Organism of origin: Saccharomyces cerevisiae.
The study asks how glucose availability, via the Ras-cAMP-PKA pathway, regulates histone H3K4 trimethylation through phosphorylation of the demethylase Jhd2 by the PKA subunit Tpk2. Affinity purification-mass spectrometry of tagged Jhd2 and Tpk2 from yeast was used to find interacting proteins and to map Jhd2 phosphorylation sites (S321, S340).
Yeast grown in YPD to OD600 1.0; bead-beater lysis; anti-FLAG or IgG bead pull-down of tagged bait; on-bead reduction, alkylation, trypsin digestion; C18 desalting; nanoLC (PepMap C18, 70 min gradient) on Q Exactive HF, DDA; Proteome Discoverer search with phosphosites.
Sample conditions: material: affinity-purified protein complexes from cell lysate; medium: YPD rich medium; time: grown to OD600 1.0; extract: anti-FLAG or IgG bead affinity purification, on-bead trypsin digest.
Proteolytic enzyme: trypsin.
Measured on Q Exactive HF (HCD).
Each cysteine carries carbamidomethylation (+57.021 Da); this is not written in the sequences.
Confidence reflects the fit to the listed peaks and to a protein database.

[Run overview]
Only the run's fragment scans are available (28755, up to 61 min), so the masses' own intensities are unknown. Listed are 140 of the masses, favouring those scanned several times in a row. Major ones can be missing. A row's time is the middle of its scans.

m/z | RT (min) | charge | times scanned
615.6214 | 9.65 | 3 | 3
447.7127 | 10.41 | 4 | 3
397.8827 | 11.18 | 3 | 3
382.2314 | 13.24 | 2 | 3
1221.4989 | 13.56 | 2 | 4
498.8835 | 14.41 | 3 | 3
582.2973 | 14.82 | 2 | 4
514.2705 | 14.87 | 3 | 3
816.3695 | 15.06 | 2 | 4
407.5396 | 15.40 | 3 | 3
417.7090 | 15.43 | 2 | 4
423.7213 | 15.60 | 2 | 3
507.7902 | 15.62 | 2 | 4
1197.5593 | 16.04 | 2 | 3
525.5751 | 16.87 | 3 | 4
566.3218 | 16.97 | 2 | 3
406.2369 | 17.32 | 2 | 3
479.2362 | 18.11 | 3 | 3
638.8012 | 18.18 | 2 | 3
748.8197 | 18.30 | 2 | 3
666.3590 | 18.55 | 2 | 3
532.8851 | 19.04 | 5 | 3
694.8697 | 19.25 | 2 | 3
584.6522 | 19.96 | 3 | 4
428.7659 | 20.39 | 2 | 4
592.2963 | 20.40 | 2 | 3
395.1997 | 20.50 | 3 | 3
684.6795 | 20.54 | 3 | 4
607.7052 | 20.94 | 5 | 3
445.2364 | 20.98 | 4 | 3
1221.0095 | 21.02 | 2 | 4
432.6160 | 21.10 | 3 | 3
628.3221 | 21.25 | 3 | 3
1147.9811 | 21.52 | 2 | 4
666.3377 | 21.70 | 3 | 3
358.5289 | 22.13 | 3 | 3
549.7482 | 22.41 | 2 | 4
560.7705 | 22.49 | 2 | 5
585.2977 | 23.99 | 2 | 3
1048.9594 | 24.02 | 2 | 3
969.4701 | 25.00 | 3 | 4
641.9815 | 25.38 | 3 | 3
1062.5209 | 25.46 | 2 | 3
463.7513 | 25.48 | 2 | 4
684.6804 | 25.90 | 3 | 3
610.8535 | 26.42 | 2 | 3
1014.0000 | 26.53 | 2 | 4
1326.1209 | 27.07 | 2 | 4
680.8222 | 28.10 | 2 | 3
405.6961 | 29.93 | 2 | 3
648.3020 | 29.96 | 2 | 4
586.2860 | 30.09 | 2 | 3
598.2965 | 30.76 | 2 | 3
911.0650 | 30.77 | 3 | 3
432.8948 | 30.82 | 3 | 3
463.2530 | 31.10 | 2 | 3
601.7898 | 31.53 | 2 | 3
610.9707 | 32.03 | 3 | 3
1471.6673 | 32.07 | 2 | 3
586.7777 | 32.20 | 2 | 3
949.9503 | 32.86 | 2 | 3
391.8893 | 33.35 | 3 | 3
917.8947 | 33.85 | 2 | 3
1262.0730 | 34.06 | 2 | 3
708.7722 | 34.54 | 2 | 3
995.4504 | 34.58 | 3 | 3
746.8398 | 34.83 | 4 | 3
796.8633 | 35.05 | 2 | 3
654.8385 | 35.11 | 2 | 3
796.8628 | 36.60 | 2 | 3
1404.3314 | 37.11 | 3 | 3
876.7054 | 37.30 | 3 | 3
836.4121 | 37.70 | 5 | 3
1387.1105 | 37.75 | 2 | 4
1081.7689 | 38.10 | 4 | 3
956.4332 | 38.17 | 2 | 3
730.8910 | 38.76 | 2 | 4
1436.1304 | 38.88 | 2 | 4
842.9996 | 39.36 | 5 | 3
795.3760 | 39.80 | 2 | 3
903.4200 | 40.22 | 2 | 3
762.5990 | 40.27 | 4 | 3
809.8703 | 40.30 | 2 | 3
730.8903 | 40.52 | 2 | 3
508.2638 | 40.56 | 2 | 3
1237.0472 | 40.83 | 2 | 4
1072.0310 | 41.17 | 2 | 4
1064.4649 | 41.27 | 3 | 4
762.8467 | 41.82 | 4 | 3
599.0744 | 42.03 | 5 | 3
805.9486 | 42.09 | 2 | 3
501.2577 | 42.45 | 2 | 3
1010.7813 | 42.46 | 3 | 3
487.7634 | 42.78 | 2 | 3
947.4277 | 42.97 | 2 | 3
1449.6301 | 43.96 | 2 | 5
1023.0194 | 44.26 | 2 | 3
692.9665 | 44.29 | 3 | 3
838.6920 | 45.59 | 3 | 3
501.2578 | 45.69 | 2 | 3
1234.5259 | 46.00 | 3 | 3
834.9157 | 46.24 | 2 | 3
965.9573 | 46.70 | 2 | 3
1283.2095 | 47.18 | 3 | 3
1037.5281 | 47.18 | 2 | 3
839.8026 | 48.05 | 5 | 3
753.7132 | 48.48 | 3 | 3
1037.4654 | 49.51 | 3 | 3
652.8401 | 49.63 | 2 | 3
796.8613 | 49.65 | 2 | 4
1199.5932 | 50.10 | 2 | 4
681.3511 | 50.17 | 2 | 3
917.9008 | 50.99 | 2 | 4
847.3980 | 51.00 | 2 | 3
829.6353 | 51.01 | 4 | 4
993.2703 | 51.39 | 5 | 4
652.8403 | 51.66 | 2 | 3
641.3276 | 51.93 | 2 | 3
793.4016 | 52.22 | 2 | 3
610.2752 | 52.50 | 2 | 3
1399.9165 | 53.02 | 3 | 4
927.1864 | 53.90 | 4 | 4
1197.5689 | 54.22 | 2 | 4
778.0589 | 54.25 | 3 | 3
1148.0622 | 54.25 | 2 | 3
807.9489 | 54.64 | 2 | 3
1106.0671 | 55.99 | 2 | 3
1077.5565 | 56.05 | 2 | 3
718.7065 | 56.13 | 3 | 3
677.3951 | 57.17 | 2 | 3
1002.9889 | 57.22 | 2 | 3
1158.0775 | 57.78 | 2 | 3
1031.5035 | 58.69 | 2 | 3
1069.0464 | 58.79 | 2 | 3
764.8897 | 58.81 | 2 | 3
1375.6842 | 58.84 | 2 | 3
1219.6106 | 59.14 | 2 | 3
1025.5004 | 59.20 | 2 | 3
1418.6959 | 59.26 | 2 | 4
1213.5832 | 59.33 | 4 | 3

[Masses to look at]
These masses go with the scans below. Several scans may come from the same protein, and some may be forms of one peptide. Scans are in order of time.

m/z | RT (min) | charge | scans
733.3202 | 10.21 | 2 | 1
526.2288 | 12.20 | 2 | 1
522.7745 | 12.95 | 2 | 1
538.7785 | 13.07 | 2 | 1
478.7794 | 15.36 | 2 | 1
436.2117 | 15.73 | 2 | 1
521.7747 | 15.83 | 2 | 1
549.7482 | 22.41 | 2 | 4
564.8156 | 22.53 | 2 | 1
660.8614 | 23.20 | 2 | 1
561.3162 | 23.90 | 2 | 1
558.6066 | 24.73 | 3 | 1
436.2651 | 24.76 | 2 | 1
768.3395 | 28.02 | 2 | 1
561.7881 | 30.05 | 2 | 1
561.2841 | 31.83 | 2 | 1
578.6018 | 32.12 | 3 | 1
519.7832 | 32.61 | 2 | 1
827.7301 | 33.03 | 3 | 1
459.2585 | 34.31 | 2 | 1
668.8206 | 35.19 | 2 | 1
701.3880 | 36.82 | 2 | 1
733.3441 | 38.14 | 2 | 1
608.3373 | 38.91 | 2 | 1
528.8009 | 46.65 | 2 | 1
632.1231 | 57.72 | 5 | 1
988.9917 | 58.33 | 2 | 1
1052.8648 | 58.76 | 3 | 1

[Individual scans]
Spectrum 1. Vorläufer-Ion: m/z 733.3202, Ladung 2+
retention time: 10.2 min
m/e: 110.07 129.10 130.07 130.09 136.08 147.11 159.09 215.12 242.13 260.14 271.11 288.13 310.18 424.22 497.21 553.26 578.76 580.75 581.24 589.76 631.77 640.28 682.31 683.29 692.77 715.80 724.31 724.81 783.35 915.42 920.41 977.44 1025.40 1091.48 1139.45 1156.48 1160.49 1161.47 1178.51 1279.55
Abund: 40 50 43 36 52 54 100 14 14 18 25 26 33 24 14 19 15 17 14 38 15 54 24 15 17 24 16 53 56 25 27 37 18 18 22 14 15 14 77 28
Assignment: WTSNGHTEENYK
P(correct): 99%
Other candidates: none in contention
Peak assignments: immonium H at 110.07; y1-H2O at 129.10; y1-NH3 at 130.09; immonium Y at 136.08; y1 at 147.11; immonium W at 159.09; a2 at 260.14; b2 at 288.13; y2 at 310.18; y3 at 424.22; y4 at 553.26; y10-H2O++ at 580.75; y10-NH3++ at 581.24; y10++ at 589.76; y11-NH3++ at 631.77; y11++ at 640.28; y5 at 682.31; b6 at 683.29; p-H2O++ at 724.31; p-NH3++ at 724.81; y6 at 783.35; y7 at 920.41; y8 at 977.44; b9-NH3 at 1025.40; y9 at 1091.48; b10-NH3 at 1139.45; b10 at 1156.48; y10-H2O at 1160.49; y10-NH3 at 1161.47; y10 at 1178.51; y11 at 1279.55

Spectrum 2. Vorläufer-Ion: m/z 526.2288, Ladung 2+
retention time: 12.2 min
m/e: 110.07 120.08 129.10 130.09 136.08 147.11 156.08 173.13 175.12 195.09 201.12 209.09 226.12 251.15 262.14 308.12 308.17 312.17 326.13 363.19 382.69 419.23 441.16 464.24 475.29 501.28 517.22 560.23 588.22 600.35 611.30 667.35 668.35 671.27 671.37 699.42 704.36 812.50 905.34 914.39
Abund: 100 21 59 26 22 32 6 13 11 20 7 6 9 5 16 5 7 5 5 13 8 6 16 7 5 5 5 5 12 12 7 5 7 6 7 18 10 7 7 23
Assignment: HGMDFTTDK
P(correct): 99%
Other candidates: none in contention
From: Small ribosomal subunit protein eS1B (RPS1B, P23248) (or a close relative)
Peak assignments: immonium H at 110.07; immonium F at 120.08; y1-H2O at 129.10; y1-NH3 at 130.09; y1 at 147.11; b2 at 195.09; y2 at 262.14; b3-H2O at 308.12; b3 at 326.13; y3 at 363.19; b4 at 441.16; y4 at 464.24; p-H2O++ at 517.22; a5 at 560.23; b5 at 588.22; y5 at 611.30; b8 at 905.34; y8 at 914.39

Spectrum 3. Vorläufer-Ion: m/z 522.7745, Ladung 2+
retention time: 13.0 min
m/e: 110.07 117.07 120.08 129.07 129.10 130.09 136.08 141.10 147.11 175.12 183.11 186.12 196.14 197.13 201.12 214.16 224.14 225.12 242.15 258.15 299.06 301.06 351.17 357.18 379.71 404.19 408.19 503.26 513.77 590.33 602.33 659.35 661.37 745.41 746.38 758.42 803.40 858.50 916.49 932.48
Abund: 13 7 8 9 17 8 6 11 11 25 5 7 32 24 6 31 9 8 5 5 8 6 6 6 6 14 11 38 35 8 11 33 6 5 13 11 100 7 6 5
Assignment: QIGSGVVNDR
P(correct): 99%
Other candidates: none in contention
From: Ribose-phosphate pyrophosphokinase 3 (PRS3, P38689)
Peak assignments: y1 at 175.12; a2 at 214.16; b2-H2O at 224.14; b2-NH3 at 225.12; b2 at 242.15; internal-IGS at 258.15; y3 at 404.19; y4 at 503.26; p-H2O++ at 513.77; y5 at 602.33; y6 at 659.35; y7 at 746.38; y8 at 803.40; y9 at 916.49

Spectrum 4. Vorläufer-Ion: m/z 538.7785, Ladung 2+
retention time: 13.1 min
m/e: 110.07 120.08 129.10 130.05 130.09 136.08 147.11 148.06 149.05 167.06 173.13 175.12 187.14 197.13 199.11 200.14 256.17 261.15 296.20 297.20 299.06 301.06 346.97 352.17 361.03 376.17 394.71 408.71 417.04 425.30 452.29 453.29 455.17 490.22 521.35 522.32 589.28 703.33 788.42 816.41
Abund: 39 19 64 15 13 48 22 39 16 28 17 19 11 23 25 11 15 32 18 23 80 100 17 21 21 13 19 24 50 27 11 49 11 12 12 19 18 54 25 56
Assignment: THHNVGGLLE
P(correct): 99%
Other candidates: none in contention
From: GMP synthase [glutamine-hydrolyzing] (GUA1, P38625)
Peak assignments: immonium H at 110.07; y1-H2O at 130.05; y1 at 148.06; y2 at 261.15; b7++ at 352.17; b3 at 376.17; b8++ at 408.71; b4 at 490.22; b5 at 589.28; b7 at 703.33; a8 at 788.42; b8 at 816.41

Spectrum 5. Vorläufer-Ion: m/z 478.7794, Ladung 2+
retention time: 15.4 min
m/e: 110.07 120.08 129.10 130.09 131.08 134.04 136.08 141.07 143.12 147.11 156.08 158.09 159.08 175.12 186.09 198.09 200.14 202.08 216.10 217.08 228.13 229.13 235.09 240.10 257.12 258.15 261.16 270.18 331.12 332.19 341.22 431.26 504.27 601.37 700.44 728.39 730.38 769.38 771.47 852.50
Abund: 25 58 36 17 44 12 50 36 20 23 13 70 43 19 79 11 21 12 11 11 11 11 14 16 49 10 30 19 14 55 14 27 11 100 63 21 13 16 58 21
Assignment: NAAVGLVAGGK
P(correct): 99%
Other candidates: none in contention
From: Sterol 24-C-methyltransferase ERG6 (ERG6, P25087)
Peak assignments: y1-H2O at 129.10; y1-NH3 at 130.09; y1 at 147.11; a2 at 158.09; b2 at 186.09; internal-AVG at 228.13; a3 at 229.13; b3-NH3 at 240.10; b3 at 257.12; y3 at 261.16; internal-VGL at 270.18; y4 at 332.19; internal-AVGL at 341.22; y5 at 431.26; y7 at 601.37; y8 at 700.44; y9 at 771.47

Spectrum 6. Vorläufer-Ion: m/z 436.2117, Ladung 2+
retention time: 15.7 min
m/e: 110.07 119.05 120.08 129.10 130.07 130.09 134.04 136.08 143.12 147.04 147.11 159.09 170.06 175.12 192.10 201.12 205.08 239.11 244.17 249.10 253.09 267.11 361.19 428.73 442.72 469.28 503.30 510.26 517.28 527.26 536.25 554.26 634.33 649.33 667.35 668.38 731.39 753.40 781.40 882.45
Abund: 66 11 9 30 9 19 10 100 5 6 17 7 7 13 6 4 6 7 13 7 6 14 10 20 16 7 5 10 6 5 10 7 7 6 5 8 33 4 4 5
Assignment: HELSSLAD
P(correct): 70%
Other candidates: none in contention
From: Phosphoglycerate kinase (PGK1, P00560), if the peptide is right
Peak assignments: immonium H at 110.07; y1 at 134.04; y2 at 205.08; a2 at 239.11; b2-H2O at 249.10; b2 at 267.11; b5-H2O at 536.25; b5 at 554.26; b6-H2O at 649.33; b6 at 667.35

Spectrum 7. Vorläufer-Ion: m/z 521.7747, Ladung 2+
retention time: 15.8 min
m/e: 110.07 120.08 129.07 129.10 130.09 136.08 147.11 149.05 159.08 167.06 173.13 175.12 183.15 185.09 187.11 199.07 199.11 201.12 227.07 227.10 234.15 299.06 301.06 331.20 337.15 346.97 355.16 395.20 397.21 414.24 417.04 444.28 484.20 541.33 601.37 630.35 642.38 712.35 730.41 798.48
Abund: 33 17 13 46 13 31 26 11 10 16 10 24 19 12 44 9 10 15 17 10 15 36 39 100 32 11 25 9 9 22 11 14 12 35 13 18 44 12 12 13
Assignment: EDGVTPLPSK
P(correct): 99%
Other candidates: none in contention
From: Lysophospholipid acyltransferase (ALE1, Q08548)
Peak assignments: y1-H2O at 129.10; y1-NH3 at 130.09; y1 at 147.11; b2-H2O at 227.07; y2 at 234.15; y3 at 331.20; y4 at 444.28; b5-H2O at 484.20; y5 at 541.33; y6 at 642.38; b7 at 712.35; y8 at 798.48

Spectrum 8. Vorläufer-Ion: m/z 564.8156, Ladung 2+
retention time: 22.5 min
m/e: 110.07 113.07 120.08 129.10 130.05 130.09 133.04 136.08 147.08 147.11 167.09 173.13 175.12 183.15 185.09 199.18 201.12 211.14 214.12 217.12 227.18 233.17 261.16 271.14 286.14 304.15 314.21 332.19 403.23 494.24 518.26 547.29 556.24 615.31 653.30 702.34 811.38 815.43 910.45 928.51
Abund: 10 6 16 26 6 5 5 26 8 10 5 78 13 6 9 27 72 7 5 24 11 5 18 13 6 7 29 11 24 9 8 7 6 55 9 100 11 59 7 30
Assignment: SIIISPDAGGAK
P(correct): 99%
Other candidates: none in contention
From: Ribose-phosphate pyrophosphokinase 3 (PRS3, P38689)
Peak assignments: y1-H2O at 129.10; y1-NH3 at 130.09; y1 at 147.11; a2 at 173.13; internal-SP at 185.09; internal-II-CO at 199.18; b2 at 201.12; internal-II at 227.18; b3 at 314.21; y4 at 332.19; y5 at 403.23; y6 at 518.26; y7 at 615.31; y8 at 702.34; y9 at 815.43; y10 at 928.51

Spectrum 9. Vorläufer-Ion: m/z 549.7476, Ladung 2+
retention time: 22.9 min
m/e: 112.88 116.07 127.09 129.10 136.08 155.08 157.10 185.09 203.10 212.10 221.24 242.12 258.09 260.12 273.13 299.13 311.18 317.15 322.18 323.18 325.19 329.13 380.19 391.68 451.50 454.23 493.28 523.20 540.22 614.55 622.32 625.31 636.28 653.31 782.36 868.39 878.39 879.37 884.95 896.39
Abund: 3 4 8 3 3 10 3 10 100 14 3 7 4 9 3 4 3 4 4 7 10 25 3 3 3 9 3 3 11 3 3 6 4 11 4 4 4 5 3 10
Assignment: CPAPNLEGGPS
P(correct): 99%
Other candidates: none in contention
Peak assignments: internal-GP-CO at 127.09; internal-GP at 155.08; y2-H2O at 185.09; y2 at 203.10; internal-PN at 212.10; y3-H2O at 242.12; b2 at 258.09; y3 at 260.12; y4-H2O at 299.13; y4 at 317.15; internal-PNL at 325.19; b3 at 329.13; internal-PAPN at 380.19; internal-PNLE at 454.23; internal-PAPNL at 493.28; b5-NH3 at 523.20; b5 at 540.22; internal-PAPNLE at 622.32; a6 at 625.31; b6-NH3 at 636.28; b6 at 653.31; b7 at 782.36; a9 at 868.39; b9-H2O at 878.39; b9-NH3 at 879.37; b9 at 896.39

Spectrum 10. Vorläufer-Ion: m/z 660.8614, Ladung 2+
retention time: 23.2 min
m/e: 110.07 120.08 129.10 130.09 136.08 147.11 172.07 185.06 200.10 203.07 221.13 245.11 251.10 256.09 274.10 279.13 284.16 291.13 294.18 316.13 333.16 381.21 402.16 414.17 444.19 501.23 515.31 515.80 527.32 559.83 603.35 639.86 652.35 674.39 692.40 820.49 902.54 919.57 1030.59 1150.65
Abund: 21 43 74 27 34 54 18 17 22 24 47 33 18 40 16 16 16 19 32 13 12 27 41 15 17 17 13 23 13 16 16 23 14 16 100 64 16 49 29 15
Assignment: DSAQVKPTLSFK
P(correct): 99%
Other candidates: none in contention
From: Sphingolipid long chain base-responsive protein PIL1 (PIL1, P53252)
Peak assignments: immonium F at 120.08; y1-H2O at 129.10; y1-NH3 at 130.09; y1 at 147.11; b2-H2O at 185.06; internal-AQ at 200.10; b2 at 203.07; b3-H2O at 256.09; b3 at 274.10; y2 at 294.18; y3 at 381.21; b4 at 402.16; b5 at 501.23; y9-H2O++ at 515.31; y9-NH3++ at 515.80; y10++ at 559.83; y11++ at 603.35; p-NH3++ at 652.35; y6-H2O at 674.39; y6 at 692.40; y7 at 820.49; y8-NH3 at 902.54; y8 at 919.57; y9-NH3 at 1030.59

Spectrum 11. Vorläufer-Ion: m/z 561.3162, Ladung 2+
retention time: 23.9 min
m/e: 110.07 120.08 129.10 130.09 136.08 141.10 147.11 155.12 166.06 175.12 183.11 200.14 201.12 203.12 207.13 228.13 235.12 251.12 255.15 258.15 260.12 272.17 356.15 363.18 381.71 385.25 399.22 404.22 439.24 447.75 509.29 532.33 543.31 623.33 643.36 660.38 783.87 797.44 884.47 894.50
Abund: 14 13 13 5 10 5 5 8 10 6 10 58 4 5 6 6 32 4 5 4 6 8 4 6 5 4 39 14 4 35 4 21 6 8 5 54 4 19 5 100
Assignment: NIPHQFLPR
P(correct): 99%
Other candidates: none in contention
From: Glycerol-3-phosphate dehydrogenase [NAD(+)] 1 (GPD1, Q00055)
Peak assignments: immonium H at 110.07; immonium F at 120.08; y1 at 175.12; a2 at 200.14; internal-PH-CO at 207.13; b2 at 228.13; internal-PH at 235.12; y2-NH3 at 255.15; y2 at 272.17; internal-PHQ at 363.18; y3 at 385.25; y6++ at 399.22; y7-NH3++ at 439.24; y7++ at 447.75; y4 at 532.33; internal-PHQFL at 623.33; y5-NH3 at 643.36; y5 at 660.38; y6 at 797.44; y7 at 894.50

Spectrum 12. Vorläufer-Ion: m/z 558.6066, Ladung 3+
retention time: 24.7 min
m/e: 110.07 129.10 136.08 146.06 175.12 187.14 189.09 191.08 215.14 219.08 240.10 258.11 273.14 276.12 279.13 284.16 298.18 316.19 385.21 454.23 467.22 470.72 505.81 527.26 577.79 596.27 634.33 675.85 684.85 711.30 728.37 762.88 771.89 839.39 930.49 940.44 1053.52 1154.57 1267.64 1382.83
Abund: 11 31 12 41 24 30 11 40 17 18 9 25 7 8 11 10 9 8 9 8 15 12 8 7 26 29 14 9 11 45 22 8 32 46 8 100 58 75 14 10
Assignment: MSSTLTLTKDEYER
P(correct): 99%
Other candidates: none in contention
Peak assignments: immonium Y at 136.08; y1 at 175.12; internal-TL-CO at 187.14; internal-ST at 189.09; a2 at 191.08; internal-TL at 215.14; b2 at 219.08; internal-SST-H2O at 258.11; internal-SST at 276.12; internal-TLT-H2O at 298.18; internal-TLT at 316.19; y3 at 467.22; y7++ at 470.72; y8++ at 527.26; y9++ at 577.79; y4 at 596.27; y10++ at 634.33; y11-H2O++ at 675.85; y11++ at 684.85; y5 at 711.30; y12++ at 728.37; y13-H2O++ at 762.88; y13++ at 771.89; y6 at 839.39; y7 at 940.44; y8 at 1053.52; y9 at 1154.57; y10 at 1267.64

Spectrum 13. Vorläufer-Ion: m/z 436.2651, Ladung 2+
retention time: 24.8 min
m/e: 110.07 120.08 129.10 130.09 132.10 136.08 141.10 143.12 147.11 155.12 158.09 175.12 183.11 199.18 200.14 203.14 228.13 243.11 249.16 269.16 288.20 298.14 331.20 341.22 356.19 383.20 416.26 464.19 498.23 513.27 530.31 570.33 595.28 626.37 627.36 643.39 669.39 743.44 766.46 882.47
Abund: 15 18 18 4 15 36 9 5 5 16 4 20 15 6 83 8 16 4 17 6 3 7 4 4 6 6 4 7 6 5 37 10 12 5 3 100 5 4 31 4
Assignment: KNVEVVAL
P(correct): 80%
Other candidates: none in contention
From: Glyceraldehyde-3-phosphate dehydrogenase 2 (TDH2, P00358), if the peptide is right
Peak assignments: y1 at 132.10; y2 at 203.14; b5 at 570.33; b6 at 669.39

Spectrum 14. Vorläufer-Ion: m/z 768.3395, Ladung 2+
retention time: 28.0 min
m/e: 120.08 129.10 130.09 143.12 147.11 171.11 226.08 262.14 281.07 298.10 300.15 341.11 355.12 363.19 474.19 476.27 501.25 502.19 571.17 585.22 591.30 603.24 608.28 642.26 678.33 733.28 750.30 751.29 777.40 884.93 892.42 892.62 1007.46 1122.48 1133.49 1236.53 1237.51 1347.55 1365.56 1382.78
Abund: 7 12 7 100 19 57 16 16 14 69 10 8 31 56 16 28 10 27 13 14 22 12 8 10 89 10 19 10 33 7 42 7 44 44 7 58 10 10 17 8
Assignment: GLENDDDVSDITDK
P(correct): 99%
Other candidates: none in contention
From: Sphingolipid long chain base-responsive protein PIL1 (PIL1, P53252)
Peak assignments: y1-H2O at 129.10; y1-NH3 at 130.09; a2 at 143.12; y1 at 147.11; b2 at 171.11; y2 at 262.14; b3 at 300.15; y3 at 363.19; y4 at 476.27; y5 at 591.30; y6 at 678.33; y7 at 777.40; y8 at 892.42; y9 at 1007.46; y10 at 1122.48; y11 at 1236.53; y12-H2O at 1347.55; y12 at 1365.56

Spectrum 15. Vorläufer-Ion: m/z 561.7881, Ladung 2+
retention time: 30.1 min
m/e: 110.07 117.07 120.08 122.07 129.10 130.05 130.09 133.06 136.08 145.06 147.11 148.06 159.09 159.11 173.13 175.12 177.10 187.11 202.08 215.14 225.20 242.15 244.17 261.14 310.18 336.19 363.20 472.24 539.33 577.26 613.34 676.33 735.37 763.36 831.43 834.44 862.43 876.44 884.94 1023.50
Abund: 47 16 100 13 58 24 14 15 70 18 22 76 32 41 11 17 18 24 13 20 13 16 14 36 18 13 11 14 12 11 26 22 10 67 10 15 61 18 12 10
Assignment: VSGFKDEVLE
P(correct): 99%
Other candidates: none in contention
From: Small ribosomal subunit protein eS1B (RPS1B, P23248)
Peak assignments: internal-SG-CO at 117.07; immonium F at 120.08; y1-H2O at 130.05; internal-SG at 145.06; y1 at 148.06; a2 at 159.11; b2 at 187.11; y2 at 261.14; internal-KDEV at 472.24; b7 at 763.36; b8 at 862.43; y9 at 1023.50

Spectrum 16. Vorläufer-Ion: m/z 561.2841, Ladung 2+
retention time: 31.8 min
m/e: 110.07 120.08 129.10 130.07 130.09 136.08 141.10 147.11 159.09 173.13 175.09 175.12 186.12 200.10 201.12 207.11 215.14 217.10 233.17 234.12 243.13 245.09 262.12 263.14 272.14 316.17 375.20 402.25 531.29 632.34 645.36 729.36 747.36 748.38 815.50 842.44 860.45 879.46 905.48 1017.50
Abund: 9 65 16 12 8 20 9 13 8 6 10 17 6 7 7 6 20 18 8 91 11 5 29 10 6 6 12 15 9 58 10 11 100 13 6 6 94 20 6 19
Assignment: NFIDTEINR
P(correct): 99%
Other candidates: none in contention
From: GMP synthase [glutamine-hydrolyzing] (GUA1, P38625)
Peak assignments: immonium F at 120.08; y1 at 175.12; internal-EI-CO at 215.14; a2 at 234.12; internal-EI at 243.13; b2-NH3 at 245.09; b2 at 262.12; y2-NH3 at 272.14; b3 at 375.20; y3 at 402.25; y4 at 531.29; y5 at 632.34; y6-H2O at 729.36; y6 at 747.36; y7-H2O at 842.44; y7 at 860.45

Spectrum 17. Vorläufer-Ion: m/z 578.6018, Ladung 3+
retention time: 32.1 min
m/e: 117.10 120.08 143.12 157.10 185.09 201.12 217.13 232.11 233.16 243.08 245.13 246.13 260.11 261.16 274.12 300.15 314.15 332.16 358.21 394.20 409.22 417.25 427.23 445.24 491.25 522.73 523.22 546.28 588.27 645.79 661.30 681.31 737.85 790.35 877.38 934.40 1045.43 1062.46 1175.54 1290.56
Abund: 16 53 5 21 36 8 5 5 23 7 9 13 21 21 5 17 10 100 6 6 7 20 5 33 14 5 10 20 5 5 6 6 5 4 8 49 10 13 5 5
Assignment: VCLADLQGSEDHSFR
P(correct): 99%
Other candidates: none in contention
From: Small ribosomal subunit protein eS1B (RPS1B, P23248) (or a close relative)
Peak assignments: immonium F at 120.08; a2 at 232.11; b2 at 260.11; internal-LAD at 300.15; y3 at 409.22; y9-H2O++ at 522.73; y9-NH3++ at 523.22; y4 at 546.28; y10++ at 588.27; y11++ at 645.79; y5 at 661.30; y12++ at 681.31; y13++ at 737.85; y6 at 790.35; y7 at 877.38; y8 at 934.40; y9-NH3 at 1045.43; y9 at 1062.46; y10 at 1175.54; y11 at 1290.56

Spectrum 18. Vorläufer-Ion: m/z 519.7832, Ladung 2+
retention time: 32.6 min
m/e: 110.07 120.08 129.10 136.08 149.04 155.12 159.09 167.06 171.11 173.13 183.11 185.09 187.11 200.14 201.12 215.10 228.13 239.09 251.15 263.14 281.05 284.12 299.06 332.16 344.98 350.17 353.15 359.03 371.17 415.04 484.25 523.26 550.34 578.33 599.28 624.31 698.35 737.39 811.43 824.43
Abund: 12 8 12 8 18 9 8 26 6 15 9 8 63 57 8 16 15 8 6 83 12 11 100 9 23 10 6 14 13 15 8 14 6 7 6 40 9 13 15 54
Assignment: NILVDLHSQ
P(correct): 90%
Other candidates: none in contention
From: Glucokinase-1 (GLK1, P17709)
Peak assignments: immonium H at 110.07; a2 at 200.14; b2 at 228.13; y3-H2O at 353.15; y3 at 371.17; y4 at 484.25; y5 at 599.28; y6 at 698.35; y7 at 811.43

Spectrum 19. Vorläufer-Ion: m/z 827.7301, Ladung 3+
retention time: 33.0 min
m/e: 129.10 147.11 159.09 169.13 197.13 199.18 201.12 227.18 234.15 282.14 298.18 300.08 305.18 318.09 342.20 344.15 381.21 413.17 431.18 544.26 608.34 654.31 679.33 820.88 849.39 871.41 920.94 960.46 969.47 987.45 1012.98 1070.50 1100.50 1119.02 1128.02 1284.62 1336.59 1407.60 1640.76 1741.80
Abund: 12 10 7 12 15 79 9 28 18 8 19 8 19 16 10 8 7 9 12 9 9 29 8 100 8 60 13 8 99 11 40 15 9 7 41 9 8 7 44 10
Assignment: LLDDSPVTPGETRPAYDGYEASK
P(correct): 99%
Other candidates: none in contention
From: Sphingolipid long chain base-responsive protein PIL1 (PIL1, P53252)
Peak assignments: y1-H2O at 129.10; y1 at 147.11; internal-PV-CO at 169.13; internal-PV at 197.13; a2 at 199.18; internal-VT at 201.12; b2 at 227.18; y2 at 234.15; internal-PVT at 298.18; internal-DDS-H2O at 300.08; y3 at 305.18; internal-DDS at 318.09; b3 at 342.20; internal-LDD at 344.15; internal-LDDS at 431.18; b5 at 544.26; y6 at 654.31; y12++ at 679.33; y15++ at 820.88; y16++ at 871.41; y17++ at 920.94; y18-H2O++ at 960.46; y18++ at 969.47; y19++ at 1012.98; y20++ at 1070.50; y10 at 1100.50; y21++ at 1128.02; y15 at 1640.76; y16 at 1741.80

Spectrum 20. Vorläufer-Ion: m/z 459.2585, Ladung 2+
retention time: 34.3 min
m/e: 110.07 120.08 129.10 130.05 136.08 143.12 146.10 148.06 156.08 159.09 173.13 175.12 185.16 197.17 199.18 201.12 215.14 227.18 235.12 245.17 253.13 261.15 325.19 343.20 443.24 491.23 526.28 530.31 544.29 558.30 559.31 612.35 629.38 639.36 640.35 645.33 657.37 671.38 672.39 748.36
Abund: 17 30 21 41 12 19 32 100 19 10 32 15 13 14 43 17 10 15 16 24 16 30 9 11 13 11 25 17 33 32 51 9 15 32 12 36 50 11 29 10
Assignment: KWQTLIE
P(correct): 95%
Other candidates: none in contention
From: Small ribosomal subunit protein eS1B (RPS1B, P23248) (or a close relative)
Peak assignments: y1-H2O at 130.05; y1 at 148.06; immonium W at 159.09; y2 at 261.15; internal-QTL-H2O at 325.19; internal-QTL at 343.20; b3 at 443.24; b4-H2O at 526.28; b4 at 544.29; a5 at 629.38; b5-H2O at 639.36; b5-NH3 at 640.35; b5 at 657.37

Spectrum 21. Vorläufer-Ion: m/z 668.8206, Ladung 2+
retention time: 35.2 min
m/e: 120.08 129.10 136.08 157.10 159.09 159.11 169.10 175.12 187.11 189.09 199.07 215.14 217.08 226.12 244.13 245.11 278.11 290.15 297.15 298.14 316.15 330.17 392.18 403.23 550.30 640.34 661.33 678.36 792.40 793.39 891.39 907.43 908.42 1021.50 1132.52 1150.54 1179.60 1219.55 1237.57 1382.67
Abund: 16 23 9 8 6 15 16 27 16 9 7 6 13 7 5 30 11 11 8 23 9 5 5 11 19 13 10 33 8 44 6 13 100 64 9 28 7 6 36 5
Assignment: VSELDDQFIDR
P(correct): 99%
Other candidates: none in contention
From: Sphingolipid long chain base-responsive protein PIL1 (PIL1, P53252)
Peak assignments: immonium F at 120.08; a2 at 159.11; b2-H2O at 169.10; y1 at 175.12; b2 at 187.11; internal-SE-CO at 189.09; internal-SE-H2O at 199.07; internal-SE at 217.08; y2 at 290.15; b3-H2O at 298.14; b3 at 316.15; internal-SEL at 330.17; y3 at 403.23; y4 at 550.30; y5-NH3 at 661.33; y5 at 678.36; y6 at 793.39; y7-NH3 at 891.39; y7 at 908.42; y8 at 1021.50; y9-H2O at 1132.52; y9 at 1150.54; y10-H2O at 1219.55; y10 at 1237.57

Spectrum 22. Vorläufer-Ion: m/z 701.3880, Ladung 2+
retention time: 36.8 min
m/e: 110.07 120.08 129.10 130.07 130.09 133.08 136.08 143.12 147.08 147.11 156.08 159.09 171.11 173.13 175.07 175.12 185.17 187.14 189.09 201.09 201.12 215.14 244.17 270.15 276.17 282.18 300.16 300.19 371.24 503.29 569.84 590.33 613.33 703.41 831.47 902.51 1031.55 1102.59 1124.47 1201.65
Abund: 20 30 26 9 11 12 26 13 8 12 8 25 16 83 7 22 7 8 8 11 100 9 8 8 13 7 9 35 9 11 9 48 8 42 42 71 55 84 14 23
Assignment: SLVAEAQLSNITR
P(correct): 99%
Other candidates: none in contention
From: Sphingolipid long chain base-responsive protein PIL1 (PIL1, P53252) (or a close relative)
Peak assignments: internal-VA-CO at 143.12; internal-VA at 171.11; a2 at 173.13; y1 at 175.12; internal-IT-CO at 187.14; b2 at 201.12; internal-IT at 215.14; y2 at 276.17; b3-H2O at 282.18; internal-VAE at 300.16; b3 at 300.19; y4 at 503.29; y5 at 590.33; y6 at 703.41; y7 at 831.47; y8 at 902.51; y9 at 1031.55; y10 at 1102.59; y11 at 1201.65

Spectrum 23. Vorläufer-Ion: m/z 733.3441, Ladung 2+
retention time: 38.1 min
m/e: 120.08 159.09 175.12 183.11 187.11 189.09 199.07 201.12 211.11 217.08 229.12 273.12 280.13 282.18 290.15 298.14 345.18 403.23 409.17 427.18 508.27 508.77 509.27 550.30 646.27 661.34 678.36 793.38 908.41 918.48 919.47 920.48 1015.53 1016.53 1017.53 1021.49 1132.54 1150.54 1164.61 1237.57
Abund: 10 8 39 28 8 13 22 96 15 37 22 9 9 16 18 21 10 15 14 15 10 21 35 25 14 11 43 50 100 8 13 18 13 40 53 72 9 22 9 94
Relative to scan 21, the neutral mass is about 129.05 Da heavier. Shared peaks include that scan's y3, y4, y5, y6, y7, y8, y9 and y10.
Assignment: EVSELDDQFIDR
P(correct): 99%
Other candidates: none in contention
From: Sphingolipid long chain base-responsive protein PIL1 (PIL1, P53252)
Peak assignments: immonium F at 120.08; y1 at 175.12; internal-VS at 187.11; internal-SE-CO at 189.09; internal-SE-H2O at 199.07; a2 at 201.12; b2-H2O at 211.11; internal-SE at 217.08; b2 at 229.12; y2-NH3 at 273.12; y2 at 290.15; b3-H2O at 298.14; y3 at 403.23; b4-H2O at 427.18; y4 at 550.30; y5-NH3 at 661.34; y5 at 678.36; y6 at 793.38; y7 at 908.41; y8 at 1021.49; y9-H2O at 1132.54; y9 at 1150.54; y10 at 1237.57

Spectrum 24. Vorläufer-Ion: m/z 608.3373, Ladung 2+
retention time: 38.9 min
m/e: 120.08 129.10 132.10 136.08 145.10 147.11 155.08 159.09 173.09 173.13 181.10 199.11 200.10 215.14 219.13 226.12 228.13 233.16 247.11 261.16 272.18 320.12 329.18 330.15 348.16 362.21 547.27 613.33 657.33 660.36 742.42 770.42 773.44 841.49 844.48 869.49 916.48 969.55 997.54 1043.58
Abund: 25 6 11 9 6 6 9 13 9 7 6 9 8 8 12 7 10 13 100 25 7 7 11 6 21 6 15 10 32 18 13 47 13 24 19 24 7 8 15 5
Assignment: ATAQAILGDLDK
P(correct): 90%
Other candidates: none in contention
From: Coatomer subunit epsilon (SEC28, P40509)
Peak assignments: y1-H2O at 129.10; a2 at 145.10; y1 at 147.11; b2-H2O at 155.08; b2 at 173.09; b3-H2O at 226.12; y5 at 547.27; y6 at 660.36; y7 at 773.44; y8 at 844.48; y10 at 1043.58

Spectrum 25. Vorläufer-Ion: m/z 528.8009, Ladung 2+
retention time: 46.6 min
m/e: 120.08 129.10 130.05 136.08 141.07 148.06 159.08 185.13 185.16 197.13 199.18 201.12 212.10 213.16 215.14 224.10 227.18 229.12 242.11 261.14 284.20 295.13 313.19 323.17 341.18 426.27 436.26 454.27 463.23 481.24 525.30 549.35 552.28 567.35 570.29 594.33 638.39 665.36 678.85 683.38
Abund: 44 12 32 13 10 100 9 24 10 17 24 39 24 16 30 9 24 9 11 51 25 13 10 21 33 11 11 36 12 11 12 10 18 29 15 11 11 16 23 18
Assignment: ASAPGSVILLE
P(correct): 99%
Other candidates: none in contention
From: Phosphoglycerate kinase (PGK1, P00560)
Peak assignments: y1-H2O at 130.05; b2-H2O at 141.07; y1 at 148.06; b2 at 159.08; b3-H2O at 212.10; internal-PGS-H2O at 224.10; internal-PGS at 242.11; y2 at 261.14; internal-PGSV at 341.18; internal-PGSVI at 454.27; b7-H2O at 552.28; internal-PGSVIL at 567.35; b7 at 570.29; b8-H2O at 665.36; b8 at 683.38

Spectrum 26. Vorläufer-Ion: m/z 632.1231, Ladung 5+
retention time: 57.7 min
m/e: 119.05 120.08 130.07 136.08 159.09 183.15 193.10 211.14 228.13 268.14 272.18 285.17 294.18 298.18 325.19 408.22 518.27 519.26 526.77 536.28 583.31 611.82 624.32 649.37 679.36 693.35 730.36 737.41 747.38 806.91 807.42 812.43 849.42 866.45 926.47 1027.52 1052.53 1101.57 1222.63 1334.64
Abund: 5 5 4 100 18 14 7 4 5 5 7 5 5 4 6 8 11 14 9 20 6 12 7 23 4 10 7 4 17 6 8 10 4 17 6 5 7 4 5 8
Assignment: QRPGQGLEWIGYINPGNGYINYNEKFK selected as M+1
P(correct): 80%
Other candidates: QRPGQGLEWIGYINPGN[+0.9840]GYINYNEKFK (5%)
Deamidation and a 13C precursor both add about 1 Da.
Peak assignments, taking the likeliest candidate: immonium F at 120.08; immonium Y at 136.08; immonium W at 159.09; internal-IN at 228.13; b2-NH3 at 268.14; b2 at 285.17; y2 at 294.18; internal-INP at 325.19; internal-NEKF at 519.26; b9++ at 526.77; b10++ at 583.31; b11++ at 611.82; b6 at 624.32; b12++ at 693.35; b7 at 737.41; b14++ at 806.91; b14++ iso1 at 807.42; b8-NH3 at 849.42; b8 at 866.45; b9 at 1052.53; b11 at 1222.63

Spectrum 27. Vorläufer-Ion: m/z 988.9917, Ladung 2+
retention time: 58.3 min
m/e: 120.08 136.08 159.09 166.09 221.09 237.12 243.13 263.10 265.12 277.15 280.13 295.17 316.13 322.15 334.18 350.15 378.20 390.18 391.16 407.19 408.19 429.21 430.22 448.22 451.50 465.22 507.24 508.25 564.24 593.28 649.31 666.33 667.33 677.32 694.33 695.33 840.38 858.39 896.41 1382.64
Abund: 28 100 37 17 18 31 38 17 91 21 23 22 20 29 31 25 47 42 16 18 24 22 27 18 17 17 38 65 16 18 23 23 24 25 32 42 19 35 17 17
Assignment: unknown

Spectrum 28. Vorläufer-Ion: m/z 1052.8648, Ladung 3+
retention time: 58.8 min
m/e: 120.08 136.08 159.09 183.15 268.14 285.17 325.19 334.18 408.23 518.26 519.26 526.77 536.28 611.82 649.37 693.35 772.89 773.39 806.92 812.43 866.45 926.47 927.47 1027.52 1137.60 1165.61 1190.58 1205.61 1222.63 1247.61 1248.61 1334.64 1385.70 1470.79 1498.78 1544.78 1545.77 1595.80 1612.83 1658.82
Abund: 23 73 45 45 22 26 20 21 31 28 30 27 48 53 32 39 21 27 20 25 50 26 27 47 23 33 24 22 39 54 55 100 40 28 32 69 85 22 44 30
Assignment: QRPGQGLEWIGYINPGNGYINYNEKFK selected as M+1
P(correct): 85%
Other candidates: none in contention
Peak assignments: immonium F at 120.08; immonium Y at 136.08; immonium W at 159.09; b2-NH3 at 268.14; b2 at 285.17; internal-INP at 325.19; internal-IGY at 334.18; internal-NEKF at 519.26; b9++ at 526.77; b11++ at 611.82; b12++ at 693.35; b14++ at 806.92; b8 at 866.45; b10 at 1165.61; b11-NH3 at 1205.61; b11 at 1222.63; b12 at 1385.70; a13 at 1470.79; b13 at 1498.78; b14-NH3 at 1595.80; b14 at 1612.83

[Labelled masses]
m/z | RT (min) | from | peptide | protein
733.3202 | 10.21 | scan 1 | WTSNGHTEENYK | -
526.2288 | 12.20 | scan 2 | HGMDFTTDK | RPS1B (or a close relative)
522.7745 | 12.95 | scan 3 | QIGSGVVNDR | PRS3
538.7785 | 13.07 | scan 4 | THHNVGGLLE | GUA1
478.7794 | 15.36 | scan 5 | NAAVGLVAGGK | ERG6
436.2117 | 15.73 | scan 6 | HELSSLAD (uncertain) | PGK1, if the peptide is right
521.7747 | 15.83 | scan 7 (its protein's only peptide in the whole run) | EDGVTPLPSK | ALE1 (rests on one peptide)
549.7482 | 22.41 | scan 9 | CPAPNLEGGPS | -
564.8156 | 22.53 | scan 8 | SIIISPDAGGAK | PRS3
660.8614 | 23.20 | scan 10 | DSAQVKPTLSFK | PIL1
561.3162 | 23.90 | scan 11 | NIPHQFLPR | GPD1
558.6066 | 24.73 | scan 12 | MSSTLTLTKDEYER | -
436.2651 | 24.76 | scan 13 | KNVEVVAL (uncertain) | TDH2, if the peptide is right
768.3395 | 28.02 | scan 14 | GLENDDDVSDITDK | PIL1
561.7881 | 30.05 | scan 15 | VSGFKDEVLE | RPS1B
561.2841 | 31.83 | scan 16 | NFIDTEINR | GUA1
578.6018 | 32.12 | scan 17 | VCLADLQGSEDHSFR | RPS1B (or a close relative)
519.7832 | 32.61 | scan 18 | NILVDLHSQ | GLK1
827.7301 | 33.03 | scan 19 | LLDDSPVTPGETRPAYDGYEASK | PIL1
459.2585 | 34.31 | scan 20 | KWQTLIE | RPS1B (or a close relative)
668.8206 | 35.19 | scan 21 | VSELDDQFIDR | PIL1
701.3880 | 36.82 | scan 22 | SLVAEAQLSNITR | PIL1 (or a close relative)
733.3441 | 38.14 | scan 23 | EVSELDDQFIDR | PIL1
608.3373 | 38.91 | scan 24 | ATAQAILGDLDK | SEC28
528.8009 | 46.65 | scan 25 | ASAPGSVILLE | PGK1
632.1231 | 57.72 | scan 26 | QRPGQGLEWIGYINPGNGYINYNEKFK selected as M+1 (uncertain) | -
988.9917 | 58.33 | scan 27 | unassigned | -
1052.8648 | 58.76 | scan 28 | QRPGQGLEWIGYINPGNGYINYNEKFK selected as M+1 | -

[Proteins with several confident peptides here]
- Scans 2, 15, 17 and 20: 4 peptides of Small ribosomal subunit protein eS1B (RPS1B, P23248). These scans cover residues 68-82, 101-109, 116-122 and 244-253 of its 255 residues. 3 of the peptides could also come from a close relative.
- Scans 3 and 8: 2 peptides of Ribose-phosphate pyrophosphokinase 3 (PRS3, P38689). These scans cover residues 60-69 and 167-178 of its 320 residues.
- Scans 4 and 16: 2 peptides of GMP synthase [glutamine-hydrolyzing] (GUA1, P38625). These scans cover residues 207-215 and 357-366 of its 525 residues.
- Scans 10, 14, 19, 21, 22 and 23: 6 peptides of Sphingolipid long chain base-responsive protein PIL1 (PIL1, P53252). These scans cover residues 90-103, 110-121, 180-192, 226-248 and 264-275 of its 339 residues. 1 of the peptides could also come from a close relative.